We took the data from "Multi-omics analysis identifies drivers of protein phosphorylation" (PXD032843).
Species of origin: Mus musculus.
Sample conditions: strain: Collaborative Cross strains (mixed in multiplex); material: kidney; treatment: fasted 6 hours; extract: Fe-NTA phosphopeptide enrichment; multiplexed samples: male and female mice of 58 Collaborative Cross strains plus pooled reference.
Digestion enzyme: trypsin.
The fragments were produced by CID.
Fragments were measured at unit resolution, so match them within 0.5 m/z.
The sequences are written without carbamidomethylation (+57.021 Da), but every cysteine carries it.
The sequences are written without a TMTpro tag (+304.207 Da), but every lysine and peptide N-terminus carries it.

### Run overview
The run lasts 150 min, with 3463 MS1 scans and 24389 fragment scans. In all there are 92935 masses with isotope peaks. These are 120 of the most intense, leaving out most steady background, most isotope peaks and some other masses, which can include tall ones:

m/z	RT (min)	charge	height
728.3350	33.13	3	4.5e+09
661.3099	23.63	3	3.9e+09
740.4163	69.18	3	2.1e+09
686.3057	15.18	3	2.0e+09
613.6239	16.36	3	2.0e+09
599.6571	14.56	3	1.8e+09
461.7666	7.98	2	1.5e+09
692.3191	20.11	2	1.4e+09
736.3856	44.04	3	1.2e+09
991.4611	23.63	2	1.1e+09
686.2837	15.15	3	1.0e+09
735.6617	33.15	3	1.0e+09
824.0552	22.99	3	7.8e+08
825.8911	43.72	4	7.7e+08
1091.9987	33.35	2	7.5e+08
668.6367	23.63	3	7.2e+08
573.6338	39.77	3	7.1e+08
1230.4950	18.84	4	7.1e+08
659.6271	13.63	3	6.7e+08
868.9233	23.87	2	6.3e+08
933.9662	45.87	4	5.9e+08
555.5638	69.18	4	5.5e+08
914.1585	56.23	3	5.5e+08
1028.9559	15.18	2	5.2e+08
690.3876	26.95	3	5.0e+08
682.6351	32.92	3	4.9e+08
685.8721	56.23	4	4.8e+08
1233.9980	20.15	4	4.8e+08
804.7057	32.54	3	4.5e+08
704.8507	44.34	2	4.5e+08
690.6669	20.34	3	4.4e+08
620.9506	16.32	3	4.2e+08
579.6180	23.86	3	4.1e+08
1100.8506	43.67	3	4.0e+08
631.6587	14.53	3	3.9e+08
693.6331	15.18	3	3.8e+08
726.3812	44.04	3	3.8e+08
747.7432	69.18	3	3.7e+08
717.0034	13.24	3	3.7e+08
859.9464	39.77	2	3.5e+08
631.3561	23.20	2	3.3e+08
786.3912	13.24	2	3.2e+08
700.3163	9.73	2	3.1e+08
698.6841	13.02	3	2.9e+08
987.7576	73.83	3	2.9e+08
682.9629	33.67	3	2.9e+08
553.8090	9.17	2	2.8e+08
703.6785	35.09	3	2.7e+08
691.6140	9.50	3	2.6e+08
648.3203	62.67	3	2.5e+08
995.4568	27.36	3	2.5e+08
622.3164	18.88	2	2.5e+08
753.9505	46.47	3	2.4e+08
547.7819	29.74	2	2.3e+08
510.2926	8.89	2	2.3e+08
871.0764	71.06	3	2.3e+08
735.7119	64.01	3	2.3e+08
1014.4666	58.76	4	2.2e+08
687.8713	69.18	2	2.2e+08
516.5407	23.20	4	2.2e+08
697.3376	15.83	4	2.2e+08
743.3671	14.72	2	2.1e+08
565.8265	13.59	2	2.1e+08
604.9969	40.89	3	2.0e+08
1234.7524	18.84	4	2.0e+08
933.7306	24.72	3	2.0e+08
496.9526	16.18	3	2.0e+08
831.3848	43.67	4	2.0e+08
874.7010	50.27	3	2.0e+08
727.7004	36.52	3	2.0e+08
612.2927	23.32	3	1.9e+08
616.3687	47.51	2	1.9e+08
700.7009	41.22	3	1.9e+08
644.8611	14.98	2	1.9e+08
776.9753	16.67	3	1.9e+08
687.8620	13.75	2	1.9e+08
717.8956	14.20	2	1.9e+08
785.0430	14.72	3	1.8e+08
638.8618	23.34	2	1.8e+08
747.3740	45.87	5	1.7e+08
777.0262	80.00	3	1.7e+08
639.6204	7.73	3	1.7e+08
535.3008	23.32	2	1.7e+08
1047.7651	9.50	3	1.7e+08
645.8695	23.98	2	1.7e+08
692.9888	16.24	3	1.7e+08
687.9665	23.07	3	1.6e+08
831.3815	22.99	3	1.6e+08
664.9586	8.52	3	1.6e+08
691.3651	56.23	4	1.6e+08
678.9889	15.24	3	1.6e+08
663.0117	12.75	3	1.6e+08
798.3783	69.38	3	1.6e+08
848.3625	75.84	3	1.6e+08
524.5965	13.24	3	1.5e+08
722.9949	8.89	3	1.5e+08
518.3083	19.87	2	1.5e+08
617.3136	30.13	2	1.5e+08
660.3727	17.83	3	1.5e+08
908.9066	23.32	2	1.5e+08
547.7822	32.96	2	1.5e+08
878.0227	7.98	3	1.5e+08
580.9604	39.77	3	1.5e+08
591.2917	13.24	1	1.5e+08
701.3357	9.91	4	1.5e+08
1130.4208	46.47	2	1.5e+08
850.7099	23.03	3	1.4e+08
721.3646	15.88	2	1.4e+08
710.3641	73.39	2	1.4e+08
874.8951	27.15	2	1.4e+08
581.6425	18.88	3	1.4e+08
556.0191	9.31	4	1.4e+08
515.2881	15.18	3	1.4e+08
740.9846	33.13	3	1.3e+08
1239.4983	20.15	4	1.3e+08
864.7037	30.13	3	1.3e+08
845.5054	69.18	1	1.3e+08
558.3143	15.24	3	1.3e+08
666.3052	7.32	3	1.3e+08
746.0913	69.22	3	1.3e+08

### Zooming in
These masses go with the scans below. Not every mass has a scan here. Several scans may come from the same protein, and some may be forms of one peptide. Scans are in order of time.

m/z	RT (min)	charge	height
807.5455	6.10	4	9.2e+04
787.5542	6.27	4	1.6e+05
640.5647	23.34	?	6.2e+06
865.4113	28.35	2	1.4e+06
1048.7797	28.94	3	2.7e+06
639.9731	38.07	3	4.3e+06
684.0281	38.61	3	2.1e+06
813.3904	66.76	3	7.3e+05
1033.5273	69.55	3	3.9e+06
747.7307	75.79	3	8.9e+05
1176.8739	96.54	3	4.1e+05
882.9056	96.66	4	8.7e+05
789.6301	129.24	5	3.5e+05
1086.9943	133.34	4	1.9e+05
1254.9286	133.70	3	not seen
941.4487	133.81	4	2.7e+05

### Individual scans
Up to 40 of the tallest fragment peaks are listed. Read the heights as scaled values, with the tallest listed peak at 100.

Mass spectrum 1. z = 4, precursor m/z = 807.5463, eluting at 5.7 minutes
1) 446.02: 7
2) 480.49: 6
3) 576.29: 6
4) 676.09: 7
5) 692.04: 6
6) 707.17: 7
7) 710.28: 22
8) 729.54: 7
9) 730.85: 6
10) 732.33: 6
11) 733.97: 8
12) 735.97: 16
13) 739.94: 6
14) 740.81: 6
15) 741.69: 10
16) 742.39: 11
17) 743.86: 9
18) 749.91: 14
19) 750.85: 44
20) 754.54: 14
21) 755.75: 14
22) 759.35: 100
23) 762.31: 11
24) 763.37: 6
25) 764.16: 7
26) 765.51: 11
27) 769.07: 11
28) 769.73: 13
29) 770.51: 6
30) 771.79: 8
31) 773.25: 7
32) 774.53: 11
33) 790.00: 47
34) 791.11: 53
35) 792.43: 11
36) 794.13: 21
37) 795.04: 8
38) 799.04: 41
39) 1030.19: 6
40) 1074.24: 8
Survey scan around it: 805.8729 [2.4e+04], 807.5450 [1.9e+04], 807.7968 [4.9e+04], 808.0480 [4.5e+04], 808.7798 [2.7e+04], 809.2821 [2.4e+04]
Marked peaks: no ion series assigned
Best match: not identified

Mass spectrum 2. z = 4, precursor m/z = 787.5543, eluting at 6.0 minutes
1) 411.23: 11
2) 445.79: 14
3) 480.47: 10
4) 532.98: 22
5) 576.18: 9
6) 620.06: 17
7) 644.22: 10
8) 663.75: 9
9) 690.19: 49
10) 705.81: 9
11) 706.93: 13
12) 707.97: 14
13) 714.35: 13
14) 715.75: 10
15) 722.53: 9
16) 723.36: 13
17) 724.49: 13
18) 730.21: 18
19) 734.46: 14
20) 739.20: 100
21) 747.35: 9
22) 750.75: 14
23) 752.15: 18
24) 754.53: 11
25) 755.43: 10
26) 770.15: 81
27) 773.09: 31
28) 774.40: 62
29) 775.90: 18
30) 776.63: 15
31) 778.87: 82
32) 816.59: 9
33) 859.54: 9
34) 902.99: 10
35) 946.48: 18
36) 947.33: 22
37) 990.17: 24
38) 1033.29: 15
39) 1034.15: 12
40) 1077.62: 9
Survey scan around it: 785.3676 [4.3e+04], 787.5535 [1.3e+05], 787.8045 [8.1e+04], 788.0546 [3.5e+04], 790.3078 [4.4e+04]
Marked peaks: y13-H3PO4(2+) (723.36); b4 (734.46); y21(3+) (747.35); y15(2+) (859.54); y16(2+) (902.99); y17(2+) (946.48); y18(2+) (990.17); y19(2+) (1033.29)
Best match: VTNDSSSSSSSSSSDSDSDGEEHDS(+79.97)DR (20%); else VTNDSSSSSSSSSSDSDS(+79.97)DGEEHDSDR (10%); else VTNDSS(+79.97)SSSSSSSSDSDSDGEEHDSDR (10%); else VTNDSSSSSSSSSSDS(+79.97)DSDGEEHDSDR (10%)
Same sequence; the site is what is uncertain.
Protein: NADH dehydrogenase (Ubiquinone) flavoprotein 3 (Ndufv3, Q91WP8), if the peptide is right

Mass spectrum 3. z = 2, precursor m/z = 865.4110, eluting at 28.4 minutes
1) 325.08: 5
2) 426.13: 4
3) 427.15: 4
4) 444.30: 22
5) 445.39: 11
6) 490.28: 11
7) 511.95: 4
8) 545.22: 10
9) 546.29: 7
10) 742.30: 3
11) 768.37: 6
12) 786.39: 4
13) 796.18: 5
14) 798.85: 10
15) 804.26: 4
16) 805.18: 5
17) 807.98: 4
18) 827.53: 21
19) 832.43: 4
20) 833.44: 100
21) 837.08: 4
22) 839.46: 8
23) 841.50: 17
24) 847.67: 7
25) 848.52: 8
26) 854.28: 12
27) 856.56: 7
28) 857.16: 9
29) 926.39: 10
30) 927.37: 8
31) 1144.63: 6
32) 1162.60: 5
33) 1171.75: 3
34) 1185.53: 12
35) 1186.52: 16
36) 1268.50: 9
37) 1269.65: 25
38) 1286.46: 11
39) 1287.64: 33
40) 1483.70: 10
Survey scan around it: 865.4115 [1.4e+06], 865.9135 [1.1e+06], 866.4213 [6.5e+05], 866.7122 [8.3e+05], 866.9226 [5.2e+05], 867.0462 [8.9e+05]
Marked peaks: y4-H2O (426.13); y4 (444.30); y5 (545.22); y7-H2O (786.39); y7 (804.26); precursor-H2O(2+) (856.56); b6 (926.39); b8 (1185.53); b9-H2O (1268.50); b9-NH3 (1269.65); b9 (1286.46)
Best match: ASS(+79.97)PAQCVTPVQT (50%); else AS(+79.97)SPAQCVTPVQT (35%)
Same sequence; the site is what is uncertain.
Protein: Phosphatidylinositol-3,5-bisphosphate 3-phosphatase MTMR2 (Mtmr2, Q9Z2D1)

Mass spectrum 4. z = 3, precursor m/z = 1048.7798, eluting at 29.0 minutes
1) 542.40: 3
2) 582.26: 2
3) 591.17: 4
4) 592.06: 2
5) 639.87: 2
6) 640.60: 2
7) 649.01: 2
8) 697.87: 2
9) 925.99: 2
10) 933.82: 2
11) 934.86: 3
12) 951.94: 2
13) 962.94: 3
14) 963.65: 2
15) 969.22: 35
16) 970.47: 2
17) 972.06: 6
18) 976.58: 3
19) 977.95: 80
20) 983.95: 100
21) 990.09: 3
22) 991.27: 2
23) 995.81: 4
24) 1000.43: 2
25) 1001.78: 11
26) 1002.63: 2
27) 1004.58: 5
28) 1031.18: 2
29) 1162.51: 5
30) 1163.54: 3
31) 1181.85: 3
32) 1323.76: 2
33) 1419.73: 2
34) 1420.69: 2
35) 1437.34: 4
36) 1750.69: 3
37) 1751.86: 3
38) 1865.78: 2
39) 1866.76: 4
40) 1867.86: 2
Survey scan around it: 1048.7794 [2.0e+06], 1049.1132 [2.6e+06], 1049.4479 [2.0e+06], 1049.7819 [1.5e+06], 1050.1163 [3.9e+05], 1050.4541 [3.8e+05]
Marked peaks: y10-H3PO4(2+) (591.17); b7 (976.58); b16(2+) (990.09); y17-H3PO4(2+) (1000.43); b9 (1162.51); b9 13C (1163.54); b20-H3PO4(2+) (1181.85); b11 (1419.73); b11 13C (1420.69); b14 (1750.69); b14 13C (1751.86); b15 (1865.78)
Best match: SPDEATAADQESEDDLSAS(+79.97)RTS(+79.97)LER (25%); else SPDEATAADQESEDDLS(+79.97)ASRTS(+79.97)LER (20%); else SPDEATAADQESEDDLS(+79.97)AS(+79.97)RTSLER (15%); else SPDEATAADQESEDDLSAS(+79.97)RT(+79.97)SLER (10%)
Same sequence; the site is what is uncertain.
Protein: FERM, ARHGEF and pleckstrin domain-containing protein 1 (Farp1, F8VPU2), if the peptide is right

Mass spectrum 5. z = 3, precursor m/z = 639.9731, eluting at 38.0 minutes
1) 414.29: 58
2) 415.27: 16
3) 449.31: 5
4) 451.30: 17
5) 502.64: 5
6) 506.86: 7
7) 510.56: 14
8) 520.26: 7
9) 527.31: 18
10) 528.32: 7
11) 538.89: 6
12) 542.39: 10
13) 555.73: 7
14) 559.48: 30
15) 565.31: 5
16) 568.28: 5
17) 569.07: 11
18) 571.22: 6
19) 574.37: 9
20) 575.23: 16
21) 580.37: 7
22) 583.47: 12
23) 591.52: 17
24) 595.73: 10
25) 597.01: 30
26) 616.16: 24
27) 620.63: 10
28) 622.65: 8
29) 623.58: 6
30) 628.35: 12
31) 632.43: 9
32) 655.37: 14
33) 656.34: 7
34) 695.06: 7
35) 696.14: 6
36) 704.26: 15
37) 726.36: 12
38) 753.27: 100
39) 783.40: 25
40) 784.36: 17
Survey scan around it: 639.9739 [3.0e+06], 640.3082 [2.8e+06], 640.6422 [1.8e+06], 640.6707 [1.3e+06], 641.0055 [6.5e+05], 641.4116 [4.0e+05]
Marked peaks: y4 (414.29); y4 13C (415.27); y5 (527.31); y5 13C (528.32); b7(2+) (568.28); b9-H3PO4(2+) (583.47); b8(2+) (597.01); b9(2+) (632.43); y6 (655.37); y6 13C (656.34); y7 (726.36); b11(2+) (753.27); y8 (783.40)
Best match: S(+79.97)SSCESLGAQLPAAR (25%); else SS(+79.97)SCESLGAQLPAAR (20%); else SSS(+79.97)CESLGAQLPAAR (20%); else SSSCES(+79.97)LGAQLPAAR (20%)
Same sequence; the site is what is uncertain.
Protein: Phosphatidylinositol-3,5-bisphosphate 3-phosphatase MTMR2 (Mtmr2, Q9Z2D1)

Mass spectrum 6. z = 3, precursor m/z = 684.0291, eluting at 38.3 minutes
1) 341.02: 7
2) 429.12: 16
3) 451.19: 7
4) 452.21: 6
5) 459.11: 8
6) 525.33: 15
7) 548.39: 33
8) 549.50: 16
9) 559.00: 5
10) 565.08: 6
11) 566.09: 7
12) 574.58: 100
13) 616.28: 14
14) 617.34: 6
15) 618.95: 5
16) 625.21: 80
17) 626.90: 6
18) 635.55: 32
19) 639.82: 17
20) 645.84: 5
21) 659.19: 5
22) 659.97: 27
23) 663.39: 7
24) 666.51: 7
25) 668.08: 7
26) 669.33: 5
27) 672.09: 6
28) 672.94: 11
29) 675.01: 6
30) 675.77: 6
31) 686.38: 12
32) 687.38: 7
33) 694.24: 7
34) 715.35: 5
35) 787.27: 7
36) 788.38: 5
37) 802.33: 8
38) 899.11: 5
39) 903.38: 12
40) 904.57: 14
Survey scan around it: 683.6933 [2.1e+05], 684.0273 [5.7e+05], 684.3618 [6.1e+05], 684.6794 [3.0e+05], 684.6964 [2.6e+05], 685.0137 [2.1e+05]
Marked peaks: y1 (451.19); y2 (548.39); y7(2+) (559.00); b9(2+) (574.58); b10-H2O(2+) or b10-NH3(2+) (616.28); b10(2+) (625.21); b4 (663.39); y10(2+) (694.24); y3 (715.35); y4 (802.33); y5 (903.38); y6-H3PO4 (904.57)
Best match: SPSSLSANVTSS(+79.97)PK (70%); else SPSSLSANVTS(+79.97)SPK (25%)
Same sequence; the site is what is uncertain.
Protein: Ubiquitin carboxyl-terminal hydrolase 32 (Usp32, F8VPZ3)

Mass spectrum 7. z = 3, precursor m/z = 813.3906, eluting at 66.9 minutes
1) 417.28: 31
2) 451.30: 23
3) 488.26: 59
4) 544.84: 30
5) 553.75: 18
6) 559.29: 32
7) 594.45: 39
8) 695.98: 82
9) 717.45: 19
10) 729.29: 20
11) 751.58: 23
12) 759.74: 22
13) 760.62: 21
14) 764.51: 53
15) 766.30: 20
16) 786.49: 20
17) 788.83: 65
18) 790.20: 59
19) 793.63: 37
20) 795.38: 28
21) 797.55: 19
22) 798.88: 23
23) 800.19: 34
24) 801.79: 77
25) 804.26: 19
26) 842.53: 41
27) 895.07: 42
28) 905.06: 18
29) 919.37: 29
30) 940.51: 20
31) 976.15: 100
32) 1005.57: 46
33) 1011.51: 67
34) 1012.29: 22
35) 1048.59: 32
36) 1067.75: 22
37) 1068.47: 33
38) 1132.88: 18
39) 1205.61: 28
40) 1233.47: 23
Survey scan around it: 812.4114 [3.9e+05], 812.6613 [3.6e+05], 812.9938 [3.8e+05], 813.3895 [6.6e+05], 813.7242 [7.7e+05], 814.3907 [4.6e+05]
Marked peaks: y1 (451.30); y8(2+) (559.29); y11(2+) (695.98); y12(2+) (759.74); y13-H2O(2+) (786.49); y5 (790.20); y13(2+) (795.38); b13-H3PO4(2+) (804.26); b6 (1048.59)
Best match: M(+15.99)S(+79.97)TEAQAMAEPTGQGPK (55%); else M(+15.99)ST(+79.97)EAQAMAEPTGQGPK (20%); else MS(+79.97)TEAQAM(+15.99)AEPTGQGPK (15%)
Same sequence; the site is what is uncertain.
Protein: T-box transcription factor TBX10 (Tbx10, Q810F8)

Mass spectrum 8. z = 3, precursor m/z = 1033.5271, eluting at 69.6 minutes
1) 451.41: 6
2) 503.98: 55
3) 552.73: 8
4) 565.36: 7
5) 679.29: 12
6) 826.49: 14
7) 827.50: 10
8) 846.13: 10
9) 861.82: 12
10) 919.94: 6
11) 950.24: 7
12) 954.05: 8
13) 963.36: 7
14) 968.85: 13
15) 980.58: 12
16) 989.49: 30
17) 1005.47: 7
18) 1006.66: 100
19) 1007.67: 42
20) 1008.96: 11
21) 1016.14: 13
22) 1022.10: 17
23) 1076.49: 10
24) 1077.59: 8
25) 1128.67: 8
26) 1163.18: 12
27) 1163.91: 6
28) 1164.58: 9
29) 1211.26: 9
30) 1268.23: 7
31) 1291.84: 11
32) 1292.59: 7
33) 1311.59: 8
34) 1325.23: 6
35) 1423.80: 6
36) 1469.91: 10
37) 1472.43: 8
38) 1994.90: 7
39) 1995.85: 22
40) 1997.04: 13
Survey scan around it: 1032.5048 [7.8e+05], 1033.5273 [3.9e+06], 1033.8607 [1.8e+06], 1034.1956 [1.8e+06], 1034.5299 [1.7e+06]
Marked peaks: y1 (451.41); b4-H3PO4(2+) (503.98); y2 (565.36); y3 (679.29); y4 (826.49); y4 13C (827.50); b12-H3PO4(2+) (846.13); b13-H3PO4(2+) (919.94); b14-H3PO4(2+) (963.36); b13(2+) (968.85); y5 (989.49); b15-H3PO4(2+) (1006.66); y6 (1076.49); y6 13C (1077.59); y16 (1994.90)
Best match: KGET(+79.97)PPSGTSSAFSSYFNNK (75%)
Protein: Disabled homolog 2 (Dab2, P98078), if the peptide is right

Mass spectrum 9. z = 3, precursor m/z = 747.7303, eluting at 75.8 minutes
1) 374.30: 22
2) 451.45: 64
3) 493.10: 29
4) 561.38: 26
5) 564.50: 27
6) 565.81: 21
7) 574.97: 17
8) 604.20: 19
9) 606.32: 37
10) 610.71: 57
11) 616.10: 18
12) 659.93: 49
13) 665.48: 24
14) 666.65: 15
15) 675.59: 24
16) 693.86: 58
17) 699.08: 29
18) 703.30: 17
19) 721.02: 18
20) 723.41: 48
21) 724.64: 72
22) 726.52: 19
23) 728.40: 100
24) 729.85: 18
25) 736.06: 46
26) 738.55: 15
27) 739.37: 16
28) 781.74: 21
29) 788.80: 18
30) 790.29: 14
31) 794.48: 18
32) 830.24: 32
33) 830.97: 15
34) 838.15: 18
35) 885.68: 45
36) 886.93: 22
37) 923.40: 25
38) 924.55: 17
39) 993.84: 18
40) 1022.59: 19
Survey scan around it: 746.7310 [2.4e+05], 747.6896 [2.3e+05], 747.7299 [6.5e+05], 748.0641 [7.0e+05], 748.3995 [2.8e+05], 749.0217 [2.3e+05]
Marked peaks: y1 (451.45); b8-H3PO4(2+) (561.38); y2 (564.50); b7-H2O(2+) (565.81); b7(2+) (574.97); b8(2+) or b9-H3PO4(2+) (610.71); y8(2+) (616.10); y3 (665.48); b10-H3PO4(2+) (675.59); b10(2+) (724.64); b11(2+) (788.80); y4 (794.48); y13(2+) (885.68); y5 (923.40); y6 (1022.59)
Best match: S(+79.97)PQNLSHAVEETLK (95%)
Protein: Symplekin (Sympk, Q3U2B5)

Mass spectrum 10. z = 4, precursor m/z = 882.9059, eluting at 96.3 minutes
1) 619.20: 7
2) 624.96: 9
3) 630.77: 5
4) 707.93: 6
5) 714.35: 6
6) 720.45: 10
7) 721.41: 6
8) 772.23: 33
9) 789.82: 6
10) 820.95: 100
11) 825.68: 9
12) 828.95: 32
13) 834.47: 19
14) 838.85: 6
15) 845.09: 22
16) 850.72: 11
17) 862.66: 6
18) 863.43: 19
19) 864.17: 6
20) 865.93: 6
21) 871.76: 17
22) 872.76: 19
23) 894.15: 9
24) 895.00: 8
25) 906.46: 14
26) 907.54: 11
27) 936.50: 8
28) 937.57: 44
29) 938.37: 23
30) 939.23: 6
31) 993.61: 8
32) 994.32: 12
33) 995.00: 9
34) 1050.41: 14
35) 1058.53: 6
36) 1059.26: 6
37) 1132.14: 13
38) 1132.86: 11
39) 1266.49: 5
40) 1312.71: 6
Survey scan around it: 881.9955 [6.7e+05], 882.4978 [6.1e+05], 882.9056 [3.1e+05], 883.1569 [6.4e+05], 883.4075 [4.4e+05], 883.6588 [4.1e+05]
Marked peaks: y13(2+) (714.35); b5 (720.45); b5 13C (721.41); y14(2+) or b12(2+) (772.23); y16-H3PO4(2+) (845.09); y16(2+) (894.15); b6 (906.46); b15-H2O(2+) (936.50); y17(2+) (937.57); b7 (993.61); b16(2+) or y18(2+) (994.32); y19(2+) (1058.53); y20(2+) (1132.14); b10 (1266.49)
Best match: GGEATWSGSEFEISFPDS(+79.97)PGAQAQADHLPR (98%)
Protein: Golgi reassembly-stacking protein 1 (Gorasp1, Q91X51)

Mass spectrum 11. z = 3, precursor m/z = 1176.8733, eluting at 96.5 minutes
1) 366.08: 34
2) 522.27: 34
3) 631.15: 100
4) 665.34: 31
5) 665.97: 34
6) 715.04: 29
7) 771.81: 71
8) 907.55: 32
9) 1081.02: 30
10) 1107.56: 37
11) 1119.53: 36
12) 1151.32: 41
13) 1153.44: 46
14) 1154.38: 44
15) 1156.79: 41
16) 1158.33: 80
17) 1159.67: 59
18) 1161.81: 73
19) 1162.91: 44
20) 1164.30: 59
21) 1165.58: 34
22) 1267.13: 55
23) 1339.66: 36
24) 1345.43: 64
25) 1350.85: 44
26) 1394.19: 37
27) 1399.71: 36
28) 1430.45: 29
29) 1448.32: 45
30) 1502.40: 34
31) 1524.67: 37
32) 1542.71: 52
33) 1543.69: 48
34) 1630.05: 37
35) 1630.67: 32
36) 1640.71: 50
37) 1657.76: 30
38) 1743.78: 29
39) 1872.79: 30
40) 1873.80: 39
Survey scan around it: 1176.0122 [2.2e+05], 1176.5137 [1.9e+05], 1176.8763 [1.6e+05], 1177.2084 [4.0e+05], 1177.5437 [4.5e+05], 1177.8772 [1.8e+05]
Marked peaks: y4 (522.27); y8 (907.55); b9-H2O (1119.53); b12-H2O or y14-H2O (1524.67); y14 or b12 (1542.71); y17 (1873.80)
Best match: GGEATWSGSEFEISFPDS(+79.97)PGAQAQADHLPR (40%); else GGEATWSGSEFEIS(+79.97)FPDSPGAQAQADHLPR (10%)
Same sequence; the site is what is uncertain.
Protein: Golgi reassembly-stacking protein 1 (Gorasp1, Q91X51), if the peptide is right

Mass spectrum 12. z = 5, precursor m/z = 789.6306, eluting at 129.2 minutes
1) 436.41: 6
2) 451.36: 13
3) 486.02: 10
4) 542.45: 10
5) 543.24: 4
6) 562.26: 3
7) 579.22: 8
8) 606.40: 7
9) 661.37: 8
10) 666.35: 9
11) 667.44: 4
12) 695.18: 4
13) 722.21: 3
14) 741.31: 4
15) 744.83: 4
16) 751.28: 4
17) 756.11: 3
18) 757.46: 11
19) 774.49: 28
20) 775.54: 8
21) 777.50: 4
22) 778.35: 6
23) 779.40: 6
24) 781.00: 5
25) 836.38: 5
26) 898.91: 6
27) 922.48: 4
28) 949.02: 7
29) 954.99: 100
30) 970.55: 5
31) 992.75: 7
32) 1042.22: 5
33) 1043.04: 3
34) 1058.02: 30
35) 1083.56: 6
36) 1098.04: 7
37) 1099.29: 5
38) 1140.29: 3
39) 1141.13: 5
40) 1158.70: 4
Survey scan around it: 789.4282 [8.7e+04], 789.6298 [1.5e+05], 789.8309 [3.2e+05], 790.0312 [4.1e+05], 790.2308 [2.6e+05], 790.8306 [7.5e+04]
Marked peaks: y1 (451.36); b6(2+) (486.02); b7(2+) (542.45); y2 (579.22); b3 (661.37); y3 (666.35); y3 13C (667.44); b4-NH3 (757.46); b4 (774.49); b4 13C (775.54); y4 (779.40); b12(2+) or y20(3+) (954.99); b6 (970.55); y23(3+) (1058.02); b7 (1083.56)
Best match: QEVLPVLPAPQKES(+79.97)AEQEGFADILSQK (85%); else QEVLPVLPAPQKESAEQEGFADILS(+79.97)QK (5%)
Same sequence; the site is what is uncertain.
Protein: Endoplasmic reticulum mannosyl-oligosaccharide 1,2-alpha-mannosidase (Man1b1, A2AJ15)

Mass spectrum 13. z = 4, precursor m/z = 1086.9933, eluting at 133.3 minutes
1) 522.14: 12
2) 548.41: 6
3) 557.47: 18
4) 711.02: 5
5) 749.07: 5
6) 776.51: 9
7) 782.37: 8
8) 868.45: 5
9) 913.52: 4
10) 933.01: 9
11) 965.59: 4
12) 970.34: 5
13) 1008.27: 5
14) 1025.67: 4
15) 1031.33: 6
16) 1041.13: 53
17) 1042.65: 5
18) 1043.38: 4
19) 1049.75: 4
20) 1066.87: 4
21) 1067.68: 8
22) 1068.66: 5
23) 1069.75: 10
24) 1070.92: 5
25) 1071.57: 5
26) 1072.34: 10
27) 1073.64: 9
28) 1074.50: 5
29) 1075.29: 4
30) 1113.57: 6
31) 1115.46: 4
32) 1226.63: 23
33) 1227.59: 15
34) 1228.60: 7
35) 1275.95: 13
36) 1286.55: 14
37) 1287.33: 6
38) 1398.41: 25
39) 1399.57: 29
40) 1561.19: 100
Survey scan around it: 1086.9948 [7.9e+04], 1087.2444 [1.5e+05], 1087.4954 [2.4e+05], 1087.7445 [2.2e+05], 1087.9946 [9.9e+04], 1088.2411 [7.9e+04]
Marked peaks: b7(2+) (557.47); b4 (782.37); y17(2+) (868.45); b5 (913.52); y28(3+) (965.59); b6 (1042.65); y31-H2O(3+) (1072.34); b7 (1113.57); b8 (1226.63); b8 13C (1227.59); y36(3+) (1275.95); y27(2+) (1398.41)
Best match: QSDFMEALPQVPGSFMEGQLLGPGS(+79.97)PSHGAADCGGCLR (60%); else QSDFMEALPQVPGSFMEGQLLGPGSPS(+79.97)HGAADCGGCLR (25%)
Same sequence; the site is what is uncertain.
Protein: Golgi reassembly-stacking protein 1 (Gorasp1, Q91X51)

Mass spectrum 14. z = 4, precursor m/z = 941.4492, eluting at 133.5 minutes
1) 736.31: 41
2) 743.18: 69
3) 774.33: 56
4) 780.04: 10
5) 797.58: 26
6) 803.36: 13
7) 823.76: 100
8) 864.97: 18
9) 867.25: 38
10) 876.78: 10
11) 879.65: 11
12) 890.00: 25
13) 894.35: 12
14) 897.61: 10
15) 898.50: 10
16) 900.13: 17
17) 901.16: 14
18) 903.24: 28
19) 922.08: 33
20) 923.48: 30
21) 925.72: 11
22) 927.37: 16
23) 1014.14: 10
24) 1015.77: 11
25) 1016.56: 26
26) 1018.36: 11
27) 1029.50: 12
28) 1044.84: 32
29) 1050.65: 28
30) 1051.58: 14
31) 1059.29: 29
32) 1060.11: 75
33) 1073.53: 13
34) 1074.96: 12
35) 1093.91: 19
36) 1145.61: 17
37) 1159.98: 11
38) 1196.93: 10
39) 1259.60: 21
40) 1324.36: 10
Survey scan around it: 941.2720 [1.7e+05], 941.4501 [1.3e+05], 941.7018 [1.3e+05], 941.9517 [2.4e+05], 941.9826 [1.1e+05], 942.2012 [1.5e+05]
Marked peaks: b14(2+) (743.18); y6 (803.36); y14(2+) (823.76); b16(2+) (864.97); y15(2+) (867.25); y18(2+) (1018.36); y8 or b8 (1029.50); b20-H2O(2+) (1050.65); y21(2+) (1196.93)
Best match: SGHLGSGEGGNGGLPFAACSPPS(+79.97)PSALIQELEER (65%); else SGHLGSGEGGNGGLPFAACSPPSPS(+79.97)ALIQELEER (20%)
Same sequence; the site is what is uncertain.
Protein: Leucine zipper putative tumor suppressor 3 (Lzts3, A2AHG0)

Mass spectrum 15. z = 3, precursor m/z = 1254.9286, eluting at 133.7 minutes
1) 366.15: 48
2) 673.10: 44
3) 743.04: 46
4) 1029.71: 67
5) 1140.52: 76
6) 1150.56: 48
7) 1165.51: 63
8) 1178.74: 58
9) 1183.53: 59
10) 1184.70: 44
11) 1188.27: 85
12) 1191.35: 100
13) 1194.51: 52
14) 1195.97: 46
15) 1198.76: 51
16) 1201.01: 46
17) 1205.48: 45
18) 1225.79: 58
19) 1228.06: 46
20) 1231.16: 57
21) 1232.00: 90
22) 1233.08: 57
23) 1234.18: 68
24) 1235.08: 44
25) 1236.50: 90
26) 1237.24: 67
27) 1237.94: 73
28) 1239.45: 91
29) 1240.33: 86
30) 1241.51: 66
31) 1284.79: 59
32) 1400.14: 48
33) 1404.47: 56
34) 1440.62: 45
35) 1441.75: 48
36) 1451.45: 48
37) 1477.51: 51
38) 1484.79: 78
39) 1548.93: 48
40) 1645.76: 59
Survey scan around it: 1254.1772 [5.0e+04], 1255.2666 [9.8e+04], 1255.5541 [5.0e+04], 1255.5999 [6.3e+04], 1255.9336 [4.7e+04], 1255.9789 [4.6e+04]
Marked peaks: b14(2+) (743.04); y8 or b8 (1029.71); y20(2+) (1140.52); b23-H3PO4(2+) (1191.35); y11 (1284.79); b14 (1484.79); y13 (1548.93); y14 (1645.76)
Best match: SGHLGSGEGGNGGLPFAACSPPS(+79.97)PSALIQELEER (45%); else SGHLGSGEGGNGGLPFAACS(+79.97)PPSPSALIQELEER (10%)
Same sequence; the site is what is uncertain.
Protein: Leucine zipper putative tumor suppressor 3 (Lzts3, A2AHG0), if the peptide is right

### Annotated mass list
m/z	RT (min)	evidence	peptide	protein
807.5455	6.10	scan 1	unknown	-
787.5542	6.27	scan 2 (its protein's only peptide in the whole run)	VTNDSSSSSSSSSSDSDSDGEEHDS(+79.97)DR (only a guess)	Ndufv3, if the peptide is right (rests on one peptide)
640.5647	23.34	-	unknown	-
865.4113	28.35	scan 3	ASS(+79.97)PAQCVTPVQT (site uncertain)	Mtmr2
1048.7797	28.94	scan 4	SPDEATAADQESEDDLSAS(+79.97)RTS(+79.97)LER (only a guess)	Farp1, if the peptide is right
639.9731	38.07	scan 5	S(+79.97)SSCESLGAQLPAAR (site uncertain)	Mtmr2
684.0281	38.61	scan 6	SPSSLSANVTSS(+79.97)PK (site uncertain)	Usp32
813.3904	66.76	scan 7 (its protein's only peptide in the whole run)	M(+15.99)S(+79.97)TEAQAMAEPTGQGPK (site uncertain)	Tbx10 (rests on one peptide)
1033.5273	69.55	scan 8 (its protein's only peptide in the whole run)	KGET(+79.97)PPSGTSSAFSSYFNNK (uncertain)	Dab2, if the peptide is right (rests on one peptide)
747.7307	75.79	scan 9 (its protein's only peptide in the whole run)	S(+79.97)PQNLSHAVEETLK	Sympk (rests on one peptide)
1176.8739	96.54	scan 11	GGEATWSGSEFEISFPDS(+79.97)PGAQAQADHLPR (only a guess)	Gorasp1, if the peptide is right
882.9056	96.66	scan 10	GGEATWSGSEFEISFPDS(+79.97)PGAQAQADHLPR	Gorasp1
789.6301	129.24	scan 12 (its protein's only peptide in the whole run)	QEVLPVLPAPQKES(+79.97)AEQEGFADILSQK (site uncertain)	Man1b1 (rests on one peptide)
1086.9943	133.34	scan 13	QSDFMEALPQVPGSFMEGQLLGPGS(+79.97)PSHGAADCGGCLR (site uncertain)	Gorasp1
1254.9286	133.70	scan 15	SGHLGSGEGGNGGLPFAACSPPS(+79.97)PSALIQELEER (only a guess)	Lzts3, if the peptide is right
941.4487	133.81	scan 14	SGHLGSGEGGNGGLPFAACSPPS(+79.97)PSALIQELEER (site uncertain)	Lzts3

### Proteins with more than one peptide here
- Scans 3 and 5: 2 peptides of Phosphatidylinositol-3,5-bisphosphate 3-phosphatase MTMR2 (Mtmr2, Q9Z2D1). These scans cover residues 4-18 and 629-641 of its 643 residues.
- Scans 10 and 13: 2 peptides of Golgi reassembly-stacking protein 1 (Gorasp1, Q91X51). These scans cover residues 253-290 and 359-388 of its 446 residues. Scan 11 may belong here too.